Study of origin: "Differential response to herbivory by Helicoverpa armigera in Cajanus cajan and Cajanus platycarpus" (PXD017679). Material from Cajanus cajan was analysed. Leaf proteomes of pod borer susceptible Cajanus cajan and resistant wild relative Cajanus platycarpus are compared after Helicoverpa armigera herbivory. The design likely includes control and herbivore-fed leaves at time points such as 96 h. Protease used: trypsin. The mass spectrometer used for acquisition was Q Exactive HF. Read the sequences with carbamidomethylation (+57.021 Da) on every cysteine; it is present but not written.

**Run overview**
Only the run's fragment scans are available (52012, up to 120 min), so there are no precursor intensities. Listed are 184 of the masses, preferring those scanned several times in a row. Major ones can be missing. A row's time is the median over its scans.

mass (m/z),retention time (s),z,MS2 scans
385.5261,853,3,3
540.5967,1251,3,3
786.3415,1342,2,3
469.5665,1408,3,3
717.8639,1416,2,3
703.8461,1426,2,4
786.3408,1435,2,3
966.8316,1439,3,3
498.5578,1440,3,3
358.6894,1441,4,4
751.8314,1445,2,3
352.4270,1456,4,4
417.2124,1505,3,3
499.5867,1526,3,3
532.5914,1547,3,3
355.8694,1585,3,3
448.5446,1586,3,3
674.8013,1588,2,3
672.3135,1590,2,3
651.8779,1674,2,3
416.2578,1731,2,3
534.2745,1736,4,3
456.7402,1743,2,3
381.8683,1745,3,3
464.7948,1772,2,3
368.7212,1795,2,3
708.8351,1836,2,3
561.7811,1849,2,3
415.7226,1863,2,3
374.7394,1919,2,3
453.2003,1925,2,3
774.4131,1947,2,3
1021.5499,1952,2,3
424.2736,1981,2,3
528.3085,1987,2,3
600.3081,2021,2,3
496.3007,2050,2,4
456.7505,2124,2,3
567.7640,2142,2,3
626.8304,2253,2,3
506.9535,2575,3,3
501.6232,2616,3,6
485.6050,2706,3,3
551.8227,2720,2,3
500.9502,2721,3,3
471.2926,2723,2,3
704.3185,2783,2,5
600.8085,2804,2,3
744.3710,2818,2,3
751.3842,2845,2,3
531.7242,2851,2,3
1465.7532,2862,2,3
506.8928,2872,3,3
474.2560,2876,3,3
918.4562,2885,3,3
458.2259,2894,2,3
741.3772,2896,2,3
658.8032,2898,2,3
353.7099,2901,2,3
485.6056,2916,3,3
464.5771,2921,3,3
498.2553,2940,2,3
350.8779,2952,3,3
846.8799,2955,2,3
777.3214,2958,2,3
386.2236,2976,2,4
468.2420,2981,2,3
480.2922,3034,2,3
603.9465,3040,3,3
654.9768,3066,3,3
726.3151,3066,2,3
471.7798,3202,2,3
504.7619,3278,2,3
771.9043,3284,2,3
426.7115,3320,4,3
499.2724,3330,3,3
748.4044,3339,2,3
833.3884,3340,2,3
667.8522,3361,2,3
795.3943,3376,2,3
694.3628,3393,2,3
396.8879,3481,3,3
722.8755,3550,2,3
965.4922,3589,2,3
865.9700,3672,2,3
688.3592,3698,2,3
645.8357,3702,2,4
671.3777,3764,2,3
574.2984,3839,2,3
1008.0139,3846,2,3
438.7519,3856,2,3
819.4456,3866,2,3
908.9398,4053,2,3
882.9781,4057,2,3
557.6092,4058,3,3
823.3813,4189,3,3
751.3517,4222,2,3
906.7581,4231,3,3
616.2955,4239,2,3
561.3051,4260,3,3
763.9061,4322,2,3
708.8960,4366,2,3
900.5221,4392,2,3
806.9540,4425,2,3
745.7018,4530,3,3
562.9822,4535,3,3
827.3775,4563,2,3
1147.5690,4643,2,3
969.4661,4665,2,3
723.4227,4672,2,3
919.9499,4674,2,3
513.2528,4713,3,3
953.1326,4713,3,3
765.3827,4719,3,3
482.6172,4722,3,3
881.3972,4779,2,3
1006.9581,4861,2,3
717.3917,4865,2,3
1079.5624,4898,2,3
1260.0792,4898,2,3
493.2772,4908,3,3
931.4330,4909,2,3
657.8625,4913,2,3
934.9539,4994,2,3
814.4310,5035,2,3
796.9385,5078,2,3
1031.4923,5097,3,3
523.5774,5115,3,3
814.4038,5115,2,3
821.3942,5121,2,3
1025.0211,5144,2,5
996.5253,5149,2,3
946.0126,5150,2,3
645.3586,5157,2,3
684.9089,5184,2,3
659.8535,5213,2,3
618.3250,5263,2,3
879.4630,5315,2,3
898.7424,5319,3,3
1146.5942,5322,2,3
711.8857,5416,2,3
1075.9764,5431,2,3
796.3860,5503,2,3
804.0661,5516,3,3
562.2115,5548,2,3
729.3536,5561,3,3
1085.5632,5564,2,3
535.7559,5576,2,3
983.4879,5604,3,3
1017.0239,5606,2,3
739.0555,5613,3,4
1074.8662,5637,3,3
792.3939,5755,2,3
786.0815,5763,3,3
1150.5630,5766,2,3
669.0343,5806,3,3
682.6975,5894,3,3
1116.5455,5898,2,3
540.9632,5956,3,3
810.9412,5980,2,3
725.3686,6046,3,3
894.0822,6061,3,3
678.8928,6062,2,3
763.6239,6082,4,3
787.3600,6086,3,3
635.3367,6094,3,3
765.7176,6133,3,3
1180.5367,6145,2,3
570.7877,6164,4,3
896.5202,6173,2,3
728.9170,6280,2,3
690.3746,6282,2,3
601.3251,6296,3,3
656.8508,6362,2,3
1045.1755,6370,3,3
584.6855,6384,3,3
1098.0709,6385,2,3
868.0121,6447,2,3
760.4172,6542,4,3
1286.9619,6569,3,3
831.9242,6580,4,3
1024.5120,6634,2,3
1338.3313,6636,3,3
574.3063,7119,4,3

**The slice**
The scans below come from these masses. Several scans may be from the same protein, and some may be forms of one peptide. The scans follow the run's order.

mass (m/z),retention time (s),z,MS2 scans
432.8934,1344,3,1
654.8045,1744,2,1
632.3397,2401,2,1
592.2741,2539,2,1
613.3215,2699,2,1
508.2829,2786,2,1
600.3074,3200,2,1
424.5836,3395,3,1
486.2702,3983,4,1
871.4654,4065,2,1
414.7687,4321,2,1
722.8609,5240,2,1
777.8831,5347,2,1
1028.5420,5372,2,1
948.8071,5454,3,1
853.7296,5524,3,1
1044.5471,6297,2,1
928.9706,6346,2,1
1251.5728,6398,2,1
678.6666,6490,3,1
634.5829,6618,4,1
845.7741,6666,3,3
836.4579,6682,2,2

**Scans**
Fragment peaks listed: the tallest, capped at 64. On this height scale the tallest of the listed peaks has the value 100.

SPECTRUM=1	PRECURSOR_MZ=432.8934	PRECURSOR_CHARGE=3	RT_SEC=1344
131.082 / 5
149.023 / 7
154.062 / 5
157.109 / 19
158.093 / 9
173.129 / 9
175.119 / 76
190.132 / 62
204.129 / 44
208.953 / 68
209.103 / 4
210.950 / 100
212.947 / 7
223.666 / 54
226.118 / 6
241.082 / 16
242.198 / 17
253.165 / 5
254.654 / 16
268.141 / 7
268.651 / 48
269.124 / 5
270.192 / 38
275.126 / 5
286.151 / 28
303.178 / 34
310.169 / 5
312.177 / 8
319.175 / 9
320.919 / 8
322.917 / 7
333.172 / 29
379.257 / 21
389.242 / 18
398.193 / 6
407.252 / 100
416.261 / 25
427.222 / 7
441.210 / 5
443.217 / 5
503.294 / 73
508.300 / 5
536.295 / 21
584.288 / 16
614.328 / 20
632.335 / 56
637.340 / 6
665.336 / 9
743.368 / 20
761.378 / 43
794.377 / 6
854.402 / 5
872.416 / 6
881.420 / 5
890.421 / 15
Fragment matches: no assignments
Putative IDs: unknown

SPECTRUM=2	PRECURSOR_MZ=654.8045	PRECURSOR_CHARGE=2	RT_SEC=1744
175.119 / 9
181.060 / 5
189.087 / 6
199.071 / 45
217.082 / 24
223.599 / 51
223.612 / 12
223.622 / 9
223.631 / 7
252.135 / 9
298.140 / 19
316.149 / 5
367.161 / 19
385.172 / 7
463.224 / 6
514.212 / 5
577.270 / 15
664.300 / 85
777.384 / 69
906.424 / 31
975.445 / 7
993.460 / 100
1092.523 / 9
Fragment matches: {"y1": 175.119, "y4": 463.224, "y5": 577.270, "y6": 664.300, "y7": 777.384, "y8": 906.424, "y9": 993.460, "y10": 1092.523, "b2": 217.082, "b3": 316.149, "y9-H2O": 975.445, "b2-H2O": 199.071, "b3-H2O": 298.140, "b4-H2O": 385.172, "b5-H2O": 514.212, "a2": 189.087}
Putative IDs:
#1 ESVSEISNSNSR, 99%

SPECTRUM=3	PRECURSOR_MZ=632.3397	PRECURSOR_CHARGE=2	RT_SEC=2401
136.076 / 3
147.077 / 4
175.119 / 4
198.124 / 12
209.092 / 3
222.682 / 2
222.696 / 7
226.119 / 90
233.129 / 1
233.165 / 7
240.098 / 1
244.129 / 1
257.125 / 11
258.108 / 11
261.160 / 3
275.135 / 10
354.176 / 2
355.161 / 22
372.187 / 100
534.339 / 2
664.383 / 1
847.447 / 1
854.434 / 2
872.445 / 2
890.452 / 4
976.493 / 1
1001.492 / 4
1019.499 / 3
Fragment matches: no assignments
Putative IDs: no reliable match

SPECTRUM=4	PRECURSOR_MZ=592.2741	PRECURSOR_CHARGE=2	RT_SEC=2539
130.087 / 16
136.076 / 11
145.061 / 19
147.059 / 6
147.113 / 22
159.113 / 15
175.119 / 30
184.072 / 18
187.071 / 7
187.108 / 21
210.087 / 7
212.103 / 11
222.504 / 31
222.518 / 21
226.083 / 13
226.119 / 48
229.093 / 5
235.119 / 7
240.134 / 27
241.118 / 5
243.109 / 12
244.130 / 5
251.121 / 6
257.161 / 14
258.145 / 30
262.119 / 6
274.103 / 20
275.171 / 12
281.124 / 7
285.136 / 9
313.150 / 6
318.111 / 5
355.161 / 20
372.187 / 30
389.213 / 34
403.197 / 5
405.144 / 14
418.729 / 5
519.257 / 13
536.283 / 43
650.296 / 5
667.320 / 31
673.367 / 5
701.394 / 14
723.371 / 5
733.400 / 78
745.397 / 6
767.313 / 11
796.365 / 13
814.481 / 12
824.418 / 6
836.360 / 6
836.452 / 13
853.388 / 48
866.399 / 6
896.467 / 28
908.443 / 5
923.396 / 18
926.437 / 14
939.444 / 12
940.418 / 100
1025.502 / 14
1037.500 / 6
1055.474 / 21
Fragment matches: {"y1": 147.113, "y2": 275.171, "y3": 389.213, "y4": 536.283, "y5": 667.320, "y6": 796.365, "y7": 853.388, "y8": 940.418, "b2": 145.061, "b3": 244.130, "y1-NH3": 130.087, "y2-H2O": 257.161, "y2-NH3": 258.145, "y3-NH3": 372.187, "y4-NH3": 519.257, "y5-NH3": 650.296, "y7-NH3": 836.360, "y8-NH3": 923.396, "b3-H2O": 226.119, "b4-H2O": 313.150, "SV-CO internal": 159.113, "GE internal": 187.071, "SV internal": 187.108, "NQ internal": 243.109, "FN internal": 262.119, "SGE internal": 274.103, "GEM internal": 318.111, "SGEM internal": 405.144}
Putative IDs:
#1 GSVSGEMFNQK, 99%

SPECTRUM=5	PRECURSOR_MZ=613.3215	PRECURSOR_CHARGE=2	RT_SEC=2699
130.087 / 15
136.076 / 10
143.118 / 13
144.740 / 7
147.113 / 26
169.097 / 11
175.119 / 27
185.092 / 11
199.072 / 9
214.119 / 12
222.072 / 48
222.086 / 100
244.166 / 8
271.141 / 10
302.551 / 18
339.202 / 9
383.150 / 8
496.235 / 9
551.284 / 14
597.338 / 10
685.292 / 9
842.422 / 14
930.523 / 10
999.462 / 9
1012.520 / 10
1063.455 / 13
Fragment matches: {"y1": 147.113, "y5": 597.338, "y7": 842.422, "y9": 1012.520, "b2": 214.119, "b3": 271.141, "y1-NH3": 130.087, "NMH internal": 383.150, "INMH internal": 496.235}
Putative IDs:
#1 VNGINMHIAEK, 90%

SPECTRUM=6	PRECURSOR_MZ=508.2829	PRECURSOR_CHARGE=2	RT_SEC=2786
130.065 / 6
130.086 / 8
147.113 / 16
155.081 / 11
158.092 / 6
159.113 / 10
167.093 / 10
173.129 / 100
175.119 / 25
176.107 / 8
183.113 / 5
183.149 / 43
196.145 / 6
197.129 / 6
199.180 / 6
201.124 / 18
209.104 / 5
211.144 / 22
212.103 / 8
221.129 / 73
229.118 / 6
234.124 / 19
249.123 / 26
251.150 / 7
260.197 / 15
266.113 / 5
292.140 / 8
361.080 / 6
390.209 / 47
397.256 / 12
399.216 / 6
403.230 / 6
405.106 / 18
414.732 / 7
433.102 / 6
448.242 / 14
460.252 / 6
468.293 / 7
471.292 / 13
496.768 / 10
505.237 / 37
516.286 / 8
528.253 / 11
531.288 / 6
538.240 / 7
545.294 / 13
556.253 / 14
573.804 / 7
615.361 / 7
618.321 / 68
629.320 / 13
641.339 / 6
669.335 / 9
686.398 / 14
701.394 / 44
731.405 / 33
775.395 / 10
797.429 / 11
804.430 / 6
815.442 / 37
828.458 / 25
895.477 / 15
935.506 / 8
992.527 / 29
Fragment matches: {"y1": 147.113, "y2": 260.197, "y3": 397.256, "y4": 468.293, "y5": 615.361, "y6": 686.398, "y7": 815.442, "b2": 201.124, "y1-NH3": 130.086, "y7-H2O": 797.429, "y7-H2O++": 399.216, "b2-H2O": 183.113, "a2": 173.129}
Putative IDs:
#1 TVEAFAHLK, 99%

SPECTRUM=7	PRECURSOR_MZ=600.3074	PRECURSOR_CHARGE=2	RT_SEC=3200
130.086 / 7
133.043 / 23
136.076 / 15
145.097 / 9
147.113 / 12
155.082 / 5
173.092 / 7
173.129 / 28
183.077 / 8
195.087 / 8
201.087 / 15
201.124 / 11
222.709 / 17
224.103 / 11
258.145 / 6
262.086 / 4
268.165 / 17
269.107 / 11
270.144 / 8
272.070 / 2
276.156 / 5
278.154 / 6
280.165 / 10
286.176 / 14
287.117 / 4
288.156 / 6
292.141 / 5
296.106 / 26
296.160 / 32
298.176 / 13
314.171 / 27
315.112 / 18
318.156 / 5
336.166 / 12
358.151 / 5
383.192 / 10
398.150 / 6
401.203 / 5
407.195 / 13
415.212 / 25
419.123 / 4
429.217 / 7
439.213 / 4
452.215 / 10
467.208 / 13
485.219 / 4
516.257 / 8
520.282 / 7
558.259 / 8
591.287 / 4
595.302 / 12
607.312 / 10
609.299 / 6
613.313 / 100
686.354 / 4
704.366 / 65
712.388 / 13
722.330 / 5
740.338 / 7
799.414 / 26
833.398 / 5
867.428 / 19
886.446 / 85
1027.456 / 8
Fragment matches: {"y1": 147.113, "y2": 278.154, "y3": 415.212, "y4": 516.257, "y5": 613.313, "y6": 712.388, "y7": 799.414, "y8": 886.446, "b2": 201.087, "b3": 314.171, "b4": 401.203, "y1-NH3": 130.086, "y5-H2O": 595.302, "b2-H2O": 183.077, "b3-H2O": 296.160, "b4-H2O": 383.192, "a2": 173.092, "a3": 286.176, "SI-CO internal": 173.129, "SI internal": 201.124, "HM internal": 269.107, "SIS-H2O internal": 270.144, "VPT-H2O internal": 280.165, "SIS internal": 288.156, "VPT internal": 298.176, "PTH-H2O internal": 318.156, "PTH internal": 336.166, "PTHM internal": 467.208}
Putative IDs:
#1 [Acetyl]-ASISSVPTHMK, 99%

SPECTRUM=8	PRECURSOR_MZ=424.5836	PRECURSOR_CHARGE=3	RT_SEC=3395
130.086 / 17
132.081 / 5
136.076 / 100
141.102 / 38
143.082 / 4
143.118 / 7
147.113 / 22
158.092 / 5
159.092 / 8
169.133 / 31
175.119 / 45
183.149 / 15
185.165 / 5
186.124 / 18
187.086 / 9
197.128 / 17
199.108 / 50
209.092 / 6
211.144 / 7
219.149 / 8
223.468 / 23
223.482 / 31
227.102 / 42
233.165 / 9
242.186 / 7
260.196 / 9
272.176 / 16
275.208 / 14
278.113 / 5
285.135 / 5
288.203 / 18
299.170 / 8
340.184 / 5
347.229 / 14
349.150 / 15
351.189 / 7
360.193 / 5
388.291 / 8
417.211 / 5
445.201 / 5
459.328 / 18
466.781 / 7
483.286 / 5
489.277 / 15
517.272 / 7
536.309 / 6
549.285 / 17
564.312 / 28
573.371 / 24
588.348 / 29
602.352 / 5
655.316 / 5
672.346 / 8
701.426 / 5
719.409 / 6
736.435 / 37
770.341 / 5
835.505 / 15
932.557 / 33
Fragment matches: {"y1": 147.113, "y2": 275.208, "y3": 388.291, "y4": 459.328, "y5": 573.371, "y6": 736.435, "y7": 835.505, "y8": 932.557, "y8++": 466.781, "b2": 211.144, "b3": 340.184, "b5": 536.309, "y1-NH3": 130.086, "y6-NH3": 719.409, "a2": 183.149, "NAL internal": 299.170, "YNA internal": 349.150, "PVY internal": 360.193, "imm. Y": 136.076}
Putative IDs:
#1 LPEPVYNALKK, 99%

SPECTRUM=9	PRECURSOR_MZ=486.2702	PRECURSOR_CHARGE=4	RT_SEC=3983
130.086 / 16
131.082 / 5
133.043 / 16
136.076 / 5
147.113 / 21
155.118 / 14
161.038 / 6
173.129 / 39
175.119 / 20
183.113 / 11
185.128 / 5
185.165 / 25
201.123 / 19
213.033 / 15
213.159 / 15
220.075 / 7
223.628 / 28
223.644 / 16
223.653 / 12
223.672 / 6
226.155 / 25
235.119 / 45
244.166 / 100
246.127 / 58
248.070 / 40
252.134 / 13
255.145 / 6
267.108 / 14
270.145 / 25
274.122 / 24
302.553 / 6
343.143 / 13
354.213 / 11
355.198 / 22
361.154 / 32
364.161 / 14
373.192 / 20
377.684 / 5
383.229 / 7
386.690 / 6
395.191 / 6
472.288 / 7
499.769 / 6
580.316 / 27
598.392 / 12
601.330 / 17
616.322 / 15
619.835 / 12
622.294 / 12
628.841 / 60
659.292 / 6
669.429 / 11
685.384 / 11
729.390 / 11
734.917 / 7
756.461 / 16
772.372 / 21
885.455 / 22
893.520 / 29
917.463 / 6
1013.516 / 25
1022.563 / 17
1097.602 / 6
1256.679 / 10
Fragment matches: {"y1": 147.113, "y2": 244.166, "y5": 598.392, "y6": 669.429, "y7": 756.461, "y8": 893.520, "y9": 1022.563, "y10++": 580.316, "y11": 1256.679, "y11++": 628.841, "y12++": 685.384, "y13++": 734.917, "b2": 201.123, "b3": 361.154, "y1-NH3": 130.086, "y2-H2O": 226.155, "y3-H2O": 354.213, "y3-NH3": 355.198, "y11-H2O++": 619.835, "b2-H2O": 183.113, "b3-H2O": 343.143, "a2": 173.129, "AL internal": 185.128, "LV-CO internal": 185.165, "LV internal": 213.159, "SC-CO internal": 220.075, "PH internal": 235.119, "CL-CO internal": 246.127, "SC internal": 248.070, "HE internal": 267.108, "CL internal": 274.122, "PHE internal": 364.161, "CLV internal": 373.192, "PHEHSA internal": 659.292, "imm. C(cam)": 133.043}
Putative IDs:
#1 LSCLVLPHEHSALLQPK, 99%

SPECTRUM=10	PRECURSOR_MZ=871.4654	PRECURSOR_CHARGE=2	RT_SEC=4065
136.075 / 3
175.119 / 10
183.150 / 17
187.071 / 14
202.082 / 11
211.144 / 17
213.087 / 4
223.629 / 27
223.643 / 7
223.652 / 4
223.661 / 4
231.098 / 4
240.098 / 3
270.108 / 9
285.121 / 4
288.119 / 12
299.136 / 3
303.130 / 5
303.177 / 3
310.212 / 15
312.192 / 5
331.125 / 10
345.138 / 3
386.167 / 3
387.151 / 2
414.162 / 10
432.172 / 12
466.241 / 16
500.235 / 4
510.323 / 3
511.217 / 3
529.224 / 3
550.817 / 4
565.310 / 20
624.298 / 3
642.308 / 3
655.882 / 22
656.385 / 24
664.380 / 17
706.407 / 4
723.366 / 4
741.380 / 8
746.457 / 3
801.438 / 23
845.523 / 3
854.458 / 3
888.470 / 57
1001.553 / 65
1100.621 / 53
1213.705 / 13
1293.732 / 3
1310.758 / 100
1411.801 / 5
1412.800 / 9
Fragment matches: no assignments
Putative IDs: unassigned

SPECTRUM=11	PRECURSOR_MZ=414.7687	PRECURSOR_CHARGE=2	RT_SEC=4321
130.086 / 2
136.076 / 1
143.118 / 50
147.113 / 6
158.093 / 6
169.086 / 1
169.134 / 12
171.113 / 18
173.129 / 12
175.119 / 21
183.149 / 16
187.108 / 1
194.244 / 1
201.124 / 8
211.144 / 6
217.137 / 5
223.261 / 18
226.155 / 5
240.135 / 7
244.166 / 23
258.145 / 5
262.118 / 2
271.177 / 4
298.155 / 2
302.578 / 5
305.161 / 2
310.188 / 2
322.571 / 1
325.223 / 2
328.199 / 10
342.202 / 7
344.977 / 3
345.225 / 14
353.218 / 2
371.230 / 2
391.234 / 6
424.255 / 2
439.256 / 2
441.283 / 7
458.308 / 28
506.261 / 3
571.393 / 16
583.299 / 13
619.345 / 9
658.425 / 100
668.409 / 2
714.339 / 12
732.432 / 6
Fragment matches: {"y1": 175.119, "y3": 345.225, "y4": 458.308, "y5": 571.393, "y6": 658.425, "b2": 171.113, "b3": 258.145, "b4": 371.230, "y1-NH3": 158.093, "y2-NH3": 271.177, "y3-NH3": 328.199, "y4-NH3": 441.283, "b3-H2O": 240.135, "b4-H2O": 353.218, "a2": 143.118, "SL-CO internal": 173.129, "VS internal": 187.108, "SL internal": 201.124}
Putative IDs:
#1 AVSLLGLR, 99%

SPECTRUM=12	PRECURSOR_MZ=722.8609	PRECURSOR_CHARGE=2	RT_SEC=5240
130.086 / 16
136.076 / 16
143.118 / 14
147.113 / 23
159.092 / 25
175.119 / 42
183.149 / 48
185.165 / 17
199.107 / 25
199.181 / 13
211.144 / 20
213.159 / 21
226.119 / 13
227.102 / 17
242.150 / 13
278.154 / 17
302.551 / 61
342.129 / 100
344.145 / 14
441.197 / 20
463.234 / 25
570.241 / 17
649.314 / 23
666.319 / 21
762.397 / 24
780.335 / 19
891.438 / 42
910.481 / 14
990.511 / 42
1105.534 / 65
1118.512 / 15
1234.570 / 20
Fragment matches: {"y1": 147.113, "y2": 278.154, "y4": 463.234, "y5": 649.314, "y6": 762.397, "y7": 891.438, "y8": 990.511, "y9": 1105.534, "y10": 1234.570, "y11++": 666.319, "b2": 211.144, "y1-NH3": 130.086, "a2": 183.149, "PE-CO internal": 199.107, "PE internal": 227.102, "PED internal": 342.129, "EDV internal": 344.145, "PEDV internal": 441.197, "PEDVE internal": 570.241, "imm. W": 159.092}
Putative IDs:
#1 LPEDVEIWNAMK, 99%

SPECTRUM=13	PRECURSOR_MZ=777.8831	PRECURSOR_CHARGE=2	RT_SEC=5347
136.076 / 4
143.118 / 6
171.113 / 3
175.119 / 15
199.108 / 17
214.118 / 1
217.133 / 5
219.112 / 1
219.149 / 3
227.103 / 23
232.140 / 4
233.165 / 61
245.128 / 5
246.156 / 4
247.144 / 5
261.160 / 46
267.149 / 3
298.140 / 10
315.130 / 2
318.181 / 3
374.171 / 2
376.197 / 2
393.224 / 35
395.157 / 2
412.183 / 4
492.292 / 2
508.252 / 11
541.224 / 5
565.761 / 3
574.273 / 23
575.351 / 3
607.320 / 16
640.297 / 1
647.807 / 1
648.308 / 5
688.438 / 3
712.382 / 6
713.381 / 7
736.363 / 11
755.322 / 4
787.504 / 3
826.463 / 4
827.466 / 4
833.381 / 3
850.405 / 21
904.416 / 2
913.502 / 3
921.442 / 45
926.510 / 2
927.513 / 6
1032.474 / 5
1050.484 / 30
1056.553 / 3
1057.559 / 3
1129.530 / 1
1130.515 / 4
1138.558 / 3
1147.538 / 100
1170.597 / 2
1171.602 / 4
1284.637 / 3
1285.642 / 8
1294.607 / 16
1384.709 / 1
Fragment matches: {"y1": 175.119, "y2": 246.156, "y3": 393.224, "y4": 508.252, "y5": 607.320, "y6": 736.363, "y7": 850.405, "y8": 921.442, "y9": 1050.484, "y10": 1147.538, "y10++": 574.273, "y11": 1294.607, "y11++": 647.807, "b2": 261.160, "y3-NH3": 376.197, "y7-NH3": 833.381, "y8-NH3": 904.416, "y9-H2O": 1032.474, "y10-H2O": 1129.530, "y10-NH3": 1130.515, "y10-NH3++": 565.761, "a2": 233.165, "PE-CO internal": 199.108, "FP-CO internal": 217.133, "FA internal": 219.112, "PE internal": 227.103, "FP internal": 245.128, "PEA internal": 298.140, "EAN internal": 315.130, "FPE internal": 374.171, "PEAN internal": 412.183, "PEANE internal": 541.224, "PEANEV internal": 640.297}
Putative IDs:
#1 IFFPEANEVDFAR, 99%

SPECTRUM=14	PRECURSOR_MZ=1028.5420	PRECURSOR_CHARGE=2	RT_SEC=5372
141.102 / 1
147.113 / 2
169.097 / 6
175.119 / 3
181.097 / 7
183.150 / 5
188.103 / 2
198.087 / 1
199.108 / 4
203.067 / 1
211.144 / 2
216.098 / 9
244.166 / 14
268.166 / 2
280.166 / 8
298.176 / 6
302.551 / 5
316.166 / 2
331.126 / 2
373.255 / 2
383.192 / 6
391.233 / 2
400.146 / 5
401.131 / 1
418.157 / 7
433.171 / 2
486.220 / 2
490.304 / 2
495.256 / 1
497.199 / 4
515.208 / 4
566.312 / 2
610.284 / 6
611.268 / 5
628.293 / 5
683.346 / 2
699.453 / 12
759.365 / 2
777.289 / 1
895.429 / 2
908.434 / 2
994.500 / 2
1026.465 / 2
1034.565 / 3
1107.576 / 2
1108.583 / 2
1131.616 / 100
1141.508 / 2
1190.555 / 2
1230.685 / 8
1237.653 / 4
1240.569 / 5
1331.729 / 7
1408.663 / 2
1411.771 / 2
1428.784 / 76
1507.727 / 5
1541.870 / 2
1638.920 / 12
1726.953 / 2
Fragment matches: {"y1": 175.119, "y3": 373.255, "y7": 699.453, "y10": 1034.565, "y11": 1131.616, "y11++": 566.312, "y12": 1230.685, "y13": 1331.729, "y14": 1428.784, "y15": 1541.870, "y16": 1638.920, "b2": 216.098, "b3": 331.126, "b4": 418.157, "b5": 515.208, "b6": 628.293, "y14-NH3": 1411.771, "b2-H2O": 198.087, "b4-H2O": 400.146, "b4-NH3": 401.131, "b5-H2O": 497.199, "b6-H2O": 610.284, "b6-NH3": 611.268, "b9-NH3": 908.434, "a2": 188.103, "PT-H2O internal": 181.097, "PL-CO internal": 183.150, "PT internal": 199.108, "DS internal": 203.067, "PL internal": 211.144, "SPL-H2O internal": 280.166, "SPL internal": 298.176, "PGYD internal": 433.171}
Putative IDs:
#1 NTDSPLPTVPGYDVAGVVVR, 99%

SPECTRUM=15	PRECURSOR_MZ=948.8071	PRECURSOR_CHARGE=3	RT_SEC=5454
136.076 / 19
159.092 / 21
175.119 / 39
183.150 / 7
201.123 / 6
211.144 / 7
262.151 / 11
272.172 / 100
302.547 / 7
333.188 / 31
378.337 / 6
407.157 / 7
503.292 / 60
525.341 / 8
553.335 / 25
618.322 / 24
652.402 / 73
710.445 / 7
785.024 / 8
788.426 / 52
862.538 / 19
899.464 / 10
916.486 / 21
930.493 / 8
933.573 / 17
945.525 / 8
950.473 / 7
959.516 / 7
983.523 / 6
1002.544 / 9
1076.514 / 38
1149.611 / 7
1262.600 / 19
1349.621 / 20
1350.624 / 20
Fragment matches: no assignments
Putative IDs: none found

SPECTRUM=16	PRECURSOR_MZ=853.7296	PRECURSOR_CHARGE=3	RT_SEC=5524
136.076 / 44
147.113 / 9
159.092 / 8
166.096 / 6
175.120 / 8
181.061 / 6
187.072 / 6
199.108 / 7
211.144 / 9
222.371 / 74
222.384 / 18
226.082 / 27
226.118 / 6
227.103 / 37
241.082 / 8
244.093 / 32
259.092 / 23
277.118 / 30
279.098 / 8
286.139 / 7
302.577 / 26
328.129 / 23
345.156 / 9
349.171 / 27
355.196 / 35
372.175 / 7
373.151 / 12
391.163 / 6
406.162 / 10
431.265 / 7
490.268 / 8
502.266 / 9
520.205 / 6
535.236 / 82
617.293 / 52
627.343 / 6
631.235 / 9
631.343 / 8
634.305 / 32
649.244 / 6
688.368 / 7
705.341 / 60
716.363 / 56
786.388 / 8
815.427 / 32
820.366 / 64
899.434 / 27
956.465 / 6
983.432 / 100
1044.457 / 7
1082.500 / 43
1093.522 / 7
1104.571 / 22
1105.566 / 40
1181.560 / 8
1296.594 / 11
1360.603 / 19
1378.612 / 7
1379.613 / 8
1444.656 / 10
Fragment matches: {"y1": 147.113, "y3": 349.171, "y5": 535.236, "y6": 634.305, "y7": 705.341, "y8": 820.366, "y9": 983.432, "y10": 1082.500, "y11": 1181.560, "y12": 1296.594, "y14++": 786.388, "y16++": 899.434, "b2": 244.093, "b3": 391.163, "b4": 520.205, "b5": 649.244, "b11": 1378.612, "b2-H2O": 226.082, "b3-H2O": 373.151, "b5-H2O": 631.235, "b11-H2O": 1360.603, "DA internal": 187.072, "PE-CO internal": 199.108, "LP internal": 211.144, "PE internal": 227.103, "EE-H2O internal": 241.082, "EE internal": 259.092, "FE internal": 277.118, "YD internal": 279.098, "DAV internal": 286.139, "PEK internal": 355.196, "EEL internal": 372.175, "FEE internal": 406.162, "KFDV internal": 490.268, "PEKF internal": 502.266, "PEKFD internal": 617.293, "PEKFDV internal": 716.363, "imm. Y": 136.076, "b11 iso1": 1379.613}
Putative IDs:
#1 ENFEELPEKFDVVYDAVGESDK, 99%

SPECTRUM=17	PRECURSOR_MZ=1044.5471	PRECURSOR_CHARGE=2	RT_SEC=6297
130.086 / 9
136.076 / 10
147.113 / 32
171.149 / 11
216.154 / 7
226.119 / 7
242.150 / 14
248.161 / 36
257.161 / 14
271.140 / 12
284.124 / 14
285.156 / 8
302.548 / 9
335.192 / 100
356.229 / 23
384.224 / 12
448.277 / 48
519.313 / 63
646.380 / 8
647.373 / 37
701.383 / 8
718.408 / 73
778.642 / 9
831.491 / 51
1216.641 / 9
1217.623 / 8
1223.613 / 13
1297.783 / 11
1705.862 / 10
Fragment matches: no assignments
Putative IDs: not identified

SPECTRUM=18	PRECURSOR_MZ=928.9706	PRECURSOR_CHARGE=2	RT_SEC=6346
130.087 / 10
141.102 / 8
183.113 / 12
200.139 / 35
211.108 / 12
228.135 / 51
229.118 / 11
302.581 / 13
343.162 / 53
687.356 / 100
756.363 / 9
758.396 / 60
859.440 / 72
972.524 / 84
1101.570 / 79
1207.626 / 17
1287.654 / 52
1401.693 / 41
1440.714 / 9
Fragment matches: {"y6": 687.356, "y7": 758.396, "y8": 859.440, "y9": 972.524, "y10": 1101.570, "y11": 1287.654, "y12": 1401.693, "b2": 228.135, "b3": 343.162, "b6": 756.363, "b2-NH3": 211.108, "a2": 200.139, "LD internal": 229.118}
Putative IDs:
#1 NLDLNWELTAPWTGAR, 99%

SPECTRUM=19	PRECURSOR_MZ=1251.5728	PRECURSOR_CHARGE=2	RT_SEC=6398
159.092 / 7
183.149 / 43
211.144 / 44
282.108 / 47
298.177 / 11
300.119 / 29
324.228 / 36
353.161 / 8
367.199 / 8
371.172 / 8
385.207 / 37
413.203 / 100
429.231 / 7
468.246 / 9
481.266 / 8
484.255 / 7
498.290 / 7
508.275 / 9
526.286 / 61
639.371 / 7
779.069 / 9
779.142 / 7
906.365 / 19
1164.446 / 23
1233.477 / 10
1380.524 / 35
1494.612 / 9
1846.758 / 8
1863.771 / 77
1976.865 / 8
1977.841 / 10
Fragment matches: {"y4": 468.246, "y7": 906.365, "y9": 1164.446, "y11": 1380.524, "y15": 1863.771, "y16": 1976.865, "b3": 300.119, "b4": 413.203, "b5": 526.286, "b6": 639.371, "y15-NH3": 1846.758, "b3-H2O": 282.108, "b5-H2O": 508.275, "a4": 385.207, "a5": 498.290, "PI-CO internal": 183.149, "PI internal": 211.144, "SPI internal": 298.177, "PII internal": 324.228, "PSW-H2O internal": 353.161, "PSW internal": 371.172, "LPSW internal": 484.255, "imm. W": 159.092}
Putative IDs:
#1 DSPIILPSWLSEEECDYYASK, 90%

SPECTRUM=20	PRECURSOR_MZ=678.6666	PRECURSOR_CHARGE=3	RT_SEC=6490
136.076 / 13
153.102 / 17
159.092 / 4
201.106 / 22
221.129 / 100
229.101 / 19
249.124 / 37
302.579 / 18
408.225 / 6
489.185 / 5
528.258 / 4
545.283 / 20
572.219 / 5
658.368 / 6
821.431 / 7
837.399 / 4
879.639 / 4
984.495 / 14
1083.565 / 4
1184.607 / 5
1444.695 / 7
Fragment matches: {"y3": 408.225, "y4": 545.283, "y5": 658.368, "y6": 821.431, "y7": 984.495, "y8": 1083.565, "y9": 1184.607, "y11": 1444.695, "b2": 249.124, "y4-NH3": 528.258, "a2": 221.129, "PM-CO internal": 201.106, "PM internal": 229.101, "PMME internal": 489.185, "imm. Y": 136.076}
Putative IDs:
#1 TFLPMMETVYYIHNFK, 99%

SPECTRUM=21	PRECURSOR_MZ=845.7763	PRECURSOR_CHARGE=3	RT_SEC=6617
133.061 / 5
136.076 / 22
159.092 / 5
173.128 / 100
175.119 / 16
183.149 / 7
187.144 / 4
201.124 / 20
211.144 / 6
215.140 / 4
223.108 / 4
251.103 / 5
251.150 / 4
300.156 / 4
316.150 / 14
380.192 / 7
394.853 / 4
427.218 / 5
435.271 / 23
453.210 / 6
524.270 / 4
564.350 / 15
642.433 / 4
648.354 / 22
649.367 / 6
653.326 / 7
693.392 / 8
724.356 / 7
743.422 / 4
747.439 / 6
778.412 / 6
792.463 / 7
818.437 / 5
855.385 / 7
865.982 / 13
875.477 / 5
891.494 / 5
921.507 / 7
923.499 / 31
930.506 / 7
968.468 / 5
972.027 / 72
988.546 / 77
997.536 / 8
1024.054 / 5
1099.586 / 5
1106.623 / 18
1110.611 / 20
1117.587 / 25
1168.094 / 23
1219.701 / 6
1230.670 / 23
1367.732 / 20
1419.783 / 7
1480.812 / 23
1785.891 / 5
Fragment matches: {"y1": 175.119, "y3": 435.271, "y5": 649.367, "y6": 778.412, "y7": 891.494, "y8": 988.546, "y9": 1117.587, "y10": 1230.670, "y11": 1367.732, "y12": 1480.812, "y14++": 865.982, "y15++": 930.506, "y20++": 1168.094, "b2": 201.124, "b3": 316.150, "b12++": 653.326, "y9-H2O": 1099.586, "y15-H2O++": 921.507, "a2": 173.128, "PI-CO internal": 183.149, "PI internal": 211.144, "HI internal": 251.150, "EHI internal": 380.192, "SVEH internal": 453.210}
Putative IDs:
#1 SLDSSSVEHILHLEPIEVDIFR, 99%

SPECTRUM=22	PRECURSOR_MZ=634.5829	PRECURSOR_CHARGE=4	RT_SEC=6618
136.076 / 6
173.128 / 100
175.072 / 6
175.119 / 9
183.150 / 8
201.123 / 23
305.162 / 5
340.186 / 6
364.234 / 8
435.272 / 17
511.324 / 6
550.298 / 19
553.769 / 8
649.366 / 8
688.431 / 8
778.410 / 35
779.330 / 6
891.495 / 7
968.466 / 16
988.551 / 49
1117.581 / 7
Same neutral mass as scan 21, in a different charge state and at about the same time. The peaks in common include that scan's b2, y1, y3, y5, y6, y7, y8 and y9.
Fragment matches: {"y1": 175.119, "y3": 435.272, "y4": 550.298, "y5": 649.366, "y6": 778.410, "y7": 891.495, "y8": 988.551, "y9": 1117.581, "b2": 201.123, "y2-NH3": 305.162, "a2": 173.128, "SS internal": 175.072, "LEP internal": 340.186, "HIL internal": 364.234}
Putative IDs:
#1 SLDSSSVEHILHLEPIEVDIFR, 90%

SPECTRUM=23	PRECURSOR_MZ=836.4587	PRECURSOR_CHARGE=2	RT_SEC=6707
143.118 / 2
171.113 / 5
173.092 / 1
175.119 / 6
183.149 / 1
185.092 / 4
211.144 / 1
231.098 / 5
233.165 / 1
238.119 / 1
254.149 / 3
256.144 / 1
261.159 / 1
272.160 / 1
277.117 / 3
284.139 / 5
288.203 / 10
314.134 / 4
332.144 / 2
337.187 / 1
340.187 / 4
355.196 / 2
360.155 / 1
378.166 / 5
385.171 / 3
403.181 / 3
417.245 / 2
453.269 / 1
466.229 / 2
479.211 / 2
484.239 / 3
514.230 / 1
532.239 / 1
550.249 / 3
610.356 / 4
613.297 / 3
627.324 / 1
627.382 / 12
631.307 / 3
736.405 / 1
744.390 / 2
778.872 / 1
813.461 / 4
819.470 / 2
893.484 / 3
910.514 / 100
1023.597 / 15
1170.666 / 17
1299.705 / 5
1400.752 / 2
Fragment matches: {"y1": 175.119, "y2": 288.203, "y3": 417.245, "y5": 627.382, "y6": 813.461, "y7": 910.514, "y8": 1023.597, "y9": 1170.666, "y10": 1299.705, "y11": 1400.752, "b2": 171.113, "b3": 272.160, "y5-NH3": 610.356, "y7-NH3": 893.484, "b3-H2O": 254.149, "b4-H2O": 355.196, "b5-H2O": 484.239, "b6-H2O": 631.307, "b7-H2O": 744.390, "a2": 143.118, "AT internal": 173.092, "IP-CO internal": 183.149, "IP internal": 211.144, "TE internal": 231.098, "FI-CO internal": 233.165, "PW-CO internal": 256.144, "FI internal": 261.159, "EF internal": 277.117, "PW internal": 284.139, "TTE-H2O internal": 314.134, "TTE internal": 332.144, "PIE internal": 340.187, "TEF-H2O internal": 360.155, "TEF internal": 378.166, "ATTE internal": 403.181, "PIEI internal": 453.269, "TTEF internal": 479.211, "PWPIEI internal": 736.405}
Putative IDs:
#1 VATTEFIPWPIEIR, 99%

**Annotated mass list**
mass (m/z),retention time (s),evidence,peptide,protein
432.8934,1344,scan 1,no label,-
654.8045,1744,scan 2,ESVSEISNSNSR,Halomucin (A0A151SSX5)
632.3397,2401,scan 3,no label,-
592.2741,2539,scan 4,GSVSGEMFNQK,acyl-CoA hydrolase (A0A151TBQ2)
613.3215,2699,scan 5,VNGINMHIAEK,soluble epoxide hydrolase (A0A151STG6)
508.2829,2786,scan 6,TVEAFAHLK,Enoyl reductase (ER) domain-containing protein (A0A151R9U6)
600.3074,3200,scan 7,[Acetyl]-ASISSVPTHMK,Enoyl reductase (ER) domain-containing protein (A0A151R9U6)
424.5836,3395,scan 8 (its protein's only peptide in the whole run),LPEPVYNALKK,Aspartic proteinase nepenthesin-2 (A0A151T6C5) (rests on one peptide)
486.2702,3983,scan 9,LSCLVLPHEHSALLQPK,acyl-CoA hydrolase (A0A151TBQ2)
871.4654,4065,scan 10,no label,-
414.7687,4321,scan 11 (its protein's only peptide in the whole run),AVSLLGLR,5-methylthioadenosine/S-adenosylhomocysteine deaminase (A0A151U8G8) (rests on one peptide)
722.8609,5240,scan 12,LPEDVEIWNAMK,Halomucin (A0A151SSX5)
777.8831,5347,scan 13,IFFPEANEVDFAR,DUF1995 domain-containing protein (A0A151THF8)
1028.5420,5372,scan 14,NTDSPLPTVPGYDVAGVVVR,Enoyl reductase (ER) domain-containing protein (A0A151R9U6)
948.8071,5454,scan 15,no label,-
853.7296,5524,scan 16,ENFEELPEKFDVVYDAVGESDK,Enoyl reductase (ER) domain-containing protein (A0A151R9U6)
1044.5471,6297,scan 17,no label,-
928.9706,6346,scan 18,NLDLNWELTAPWTGAR,soluble epoxide hydrolase (A0A151STG6)
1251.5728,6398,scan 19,DSPIILPSWLSEEECDYYASK,soluble epoxide hydrolase (A0A151STG6)
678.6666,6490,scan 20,TFLPMMETVYYIHNFK,DUF1995 domain-containing protein (A0A151THF8)
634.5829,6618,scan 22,SLDSSSVEHILHLEPIEVDIFR,acyl-CoA hydrolase (A0A151TBQ2)
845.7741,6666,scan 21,SLDSSSVEHILHLEPIEVDIFR,acyl-CoA hydrolase (A0A151TBQ2)
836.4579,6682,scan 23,VATTEFIPWPIEIR,acyl-CoA hydrolase (A0A151TBQ2)

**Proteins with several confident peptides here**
- Scans 2 and 12: 2 peptides of Halomucin (KK1_004216, A0A151SSX5). These scans cover residues 66-77 and 512-523 of its 810 residues.
- Scans 4, 9, 21, 22 and 23: 4 peptides of acyl-CoA hydrolase (KK1_019031, A0A151TBQ2). These scans cover residues 103-119, 127-148, 282-295 and 391-401 of its 445 residues.
- Scans 5, 18 and 19: 3 peptides of soluble epoxide hydrolase (KK1_004411, A0A151STG6). These scans cover residues 11-21, 200-220 and 235-250 of its 319 residues.
- Scans 6, 7, 14 and 16: 4 peptides of Enoyl reductase (ER) domain-containing protein (KK1_039447, A0A151R9U6). These scans cover residues 2-12, 65-84, 217-238 and 299-307 of its 321 residues.
- Scans 13 and 20: 2 peptides of DUF1995 domain-containing protein (KK1_012768, A0A151THF8). These scans cover residues 145-157 and 258-273 of its 322 residues.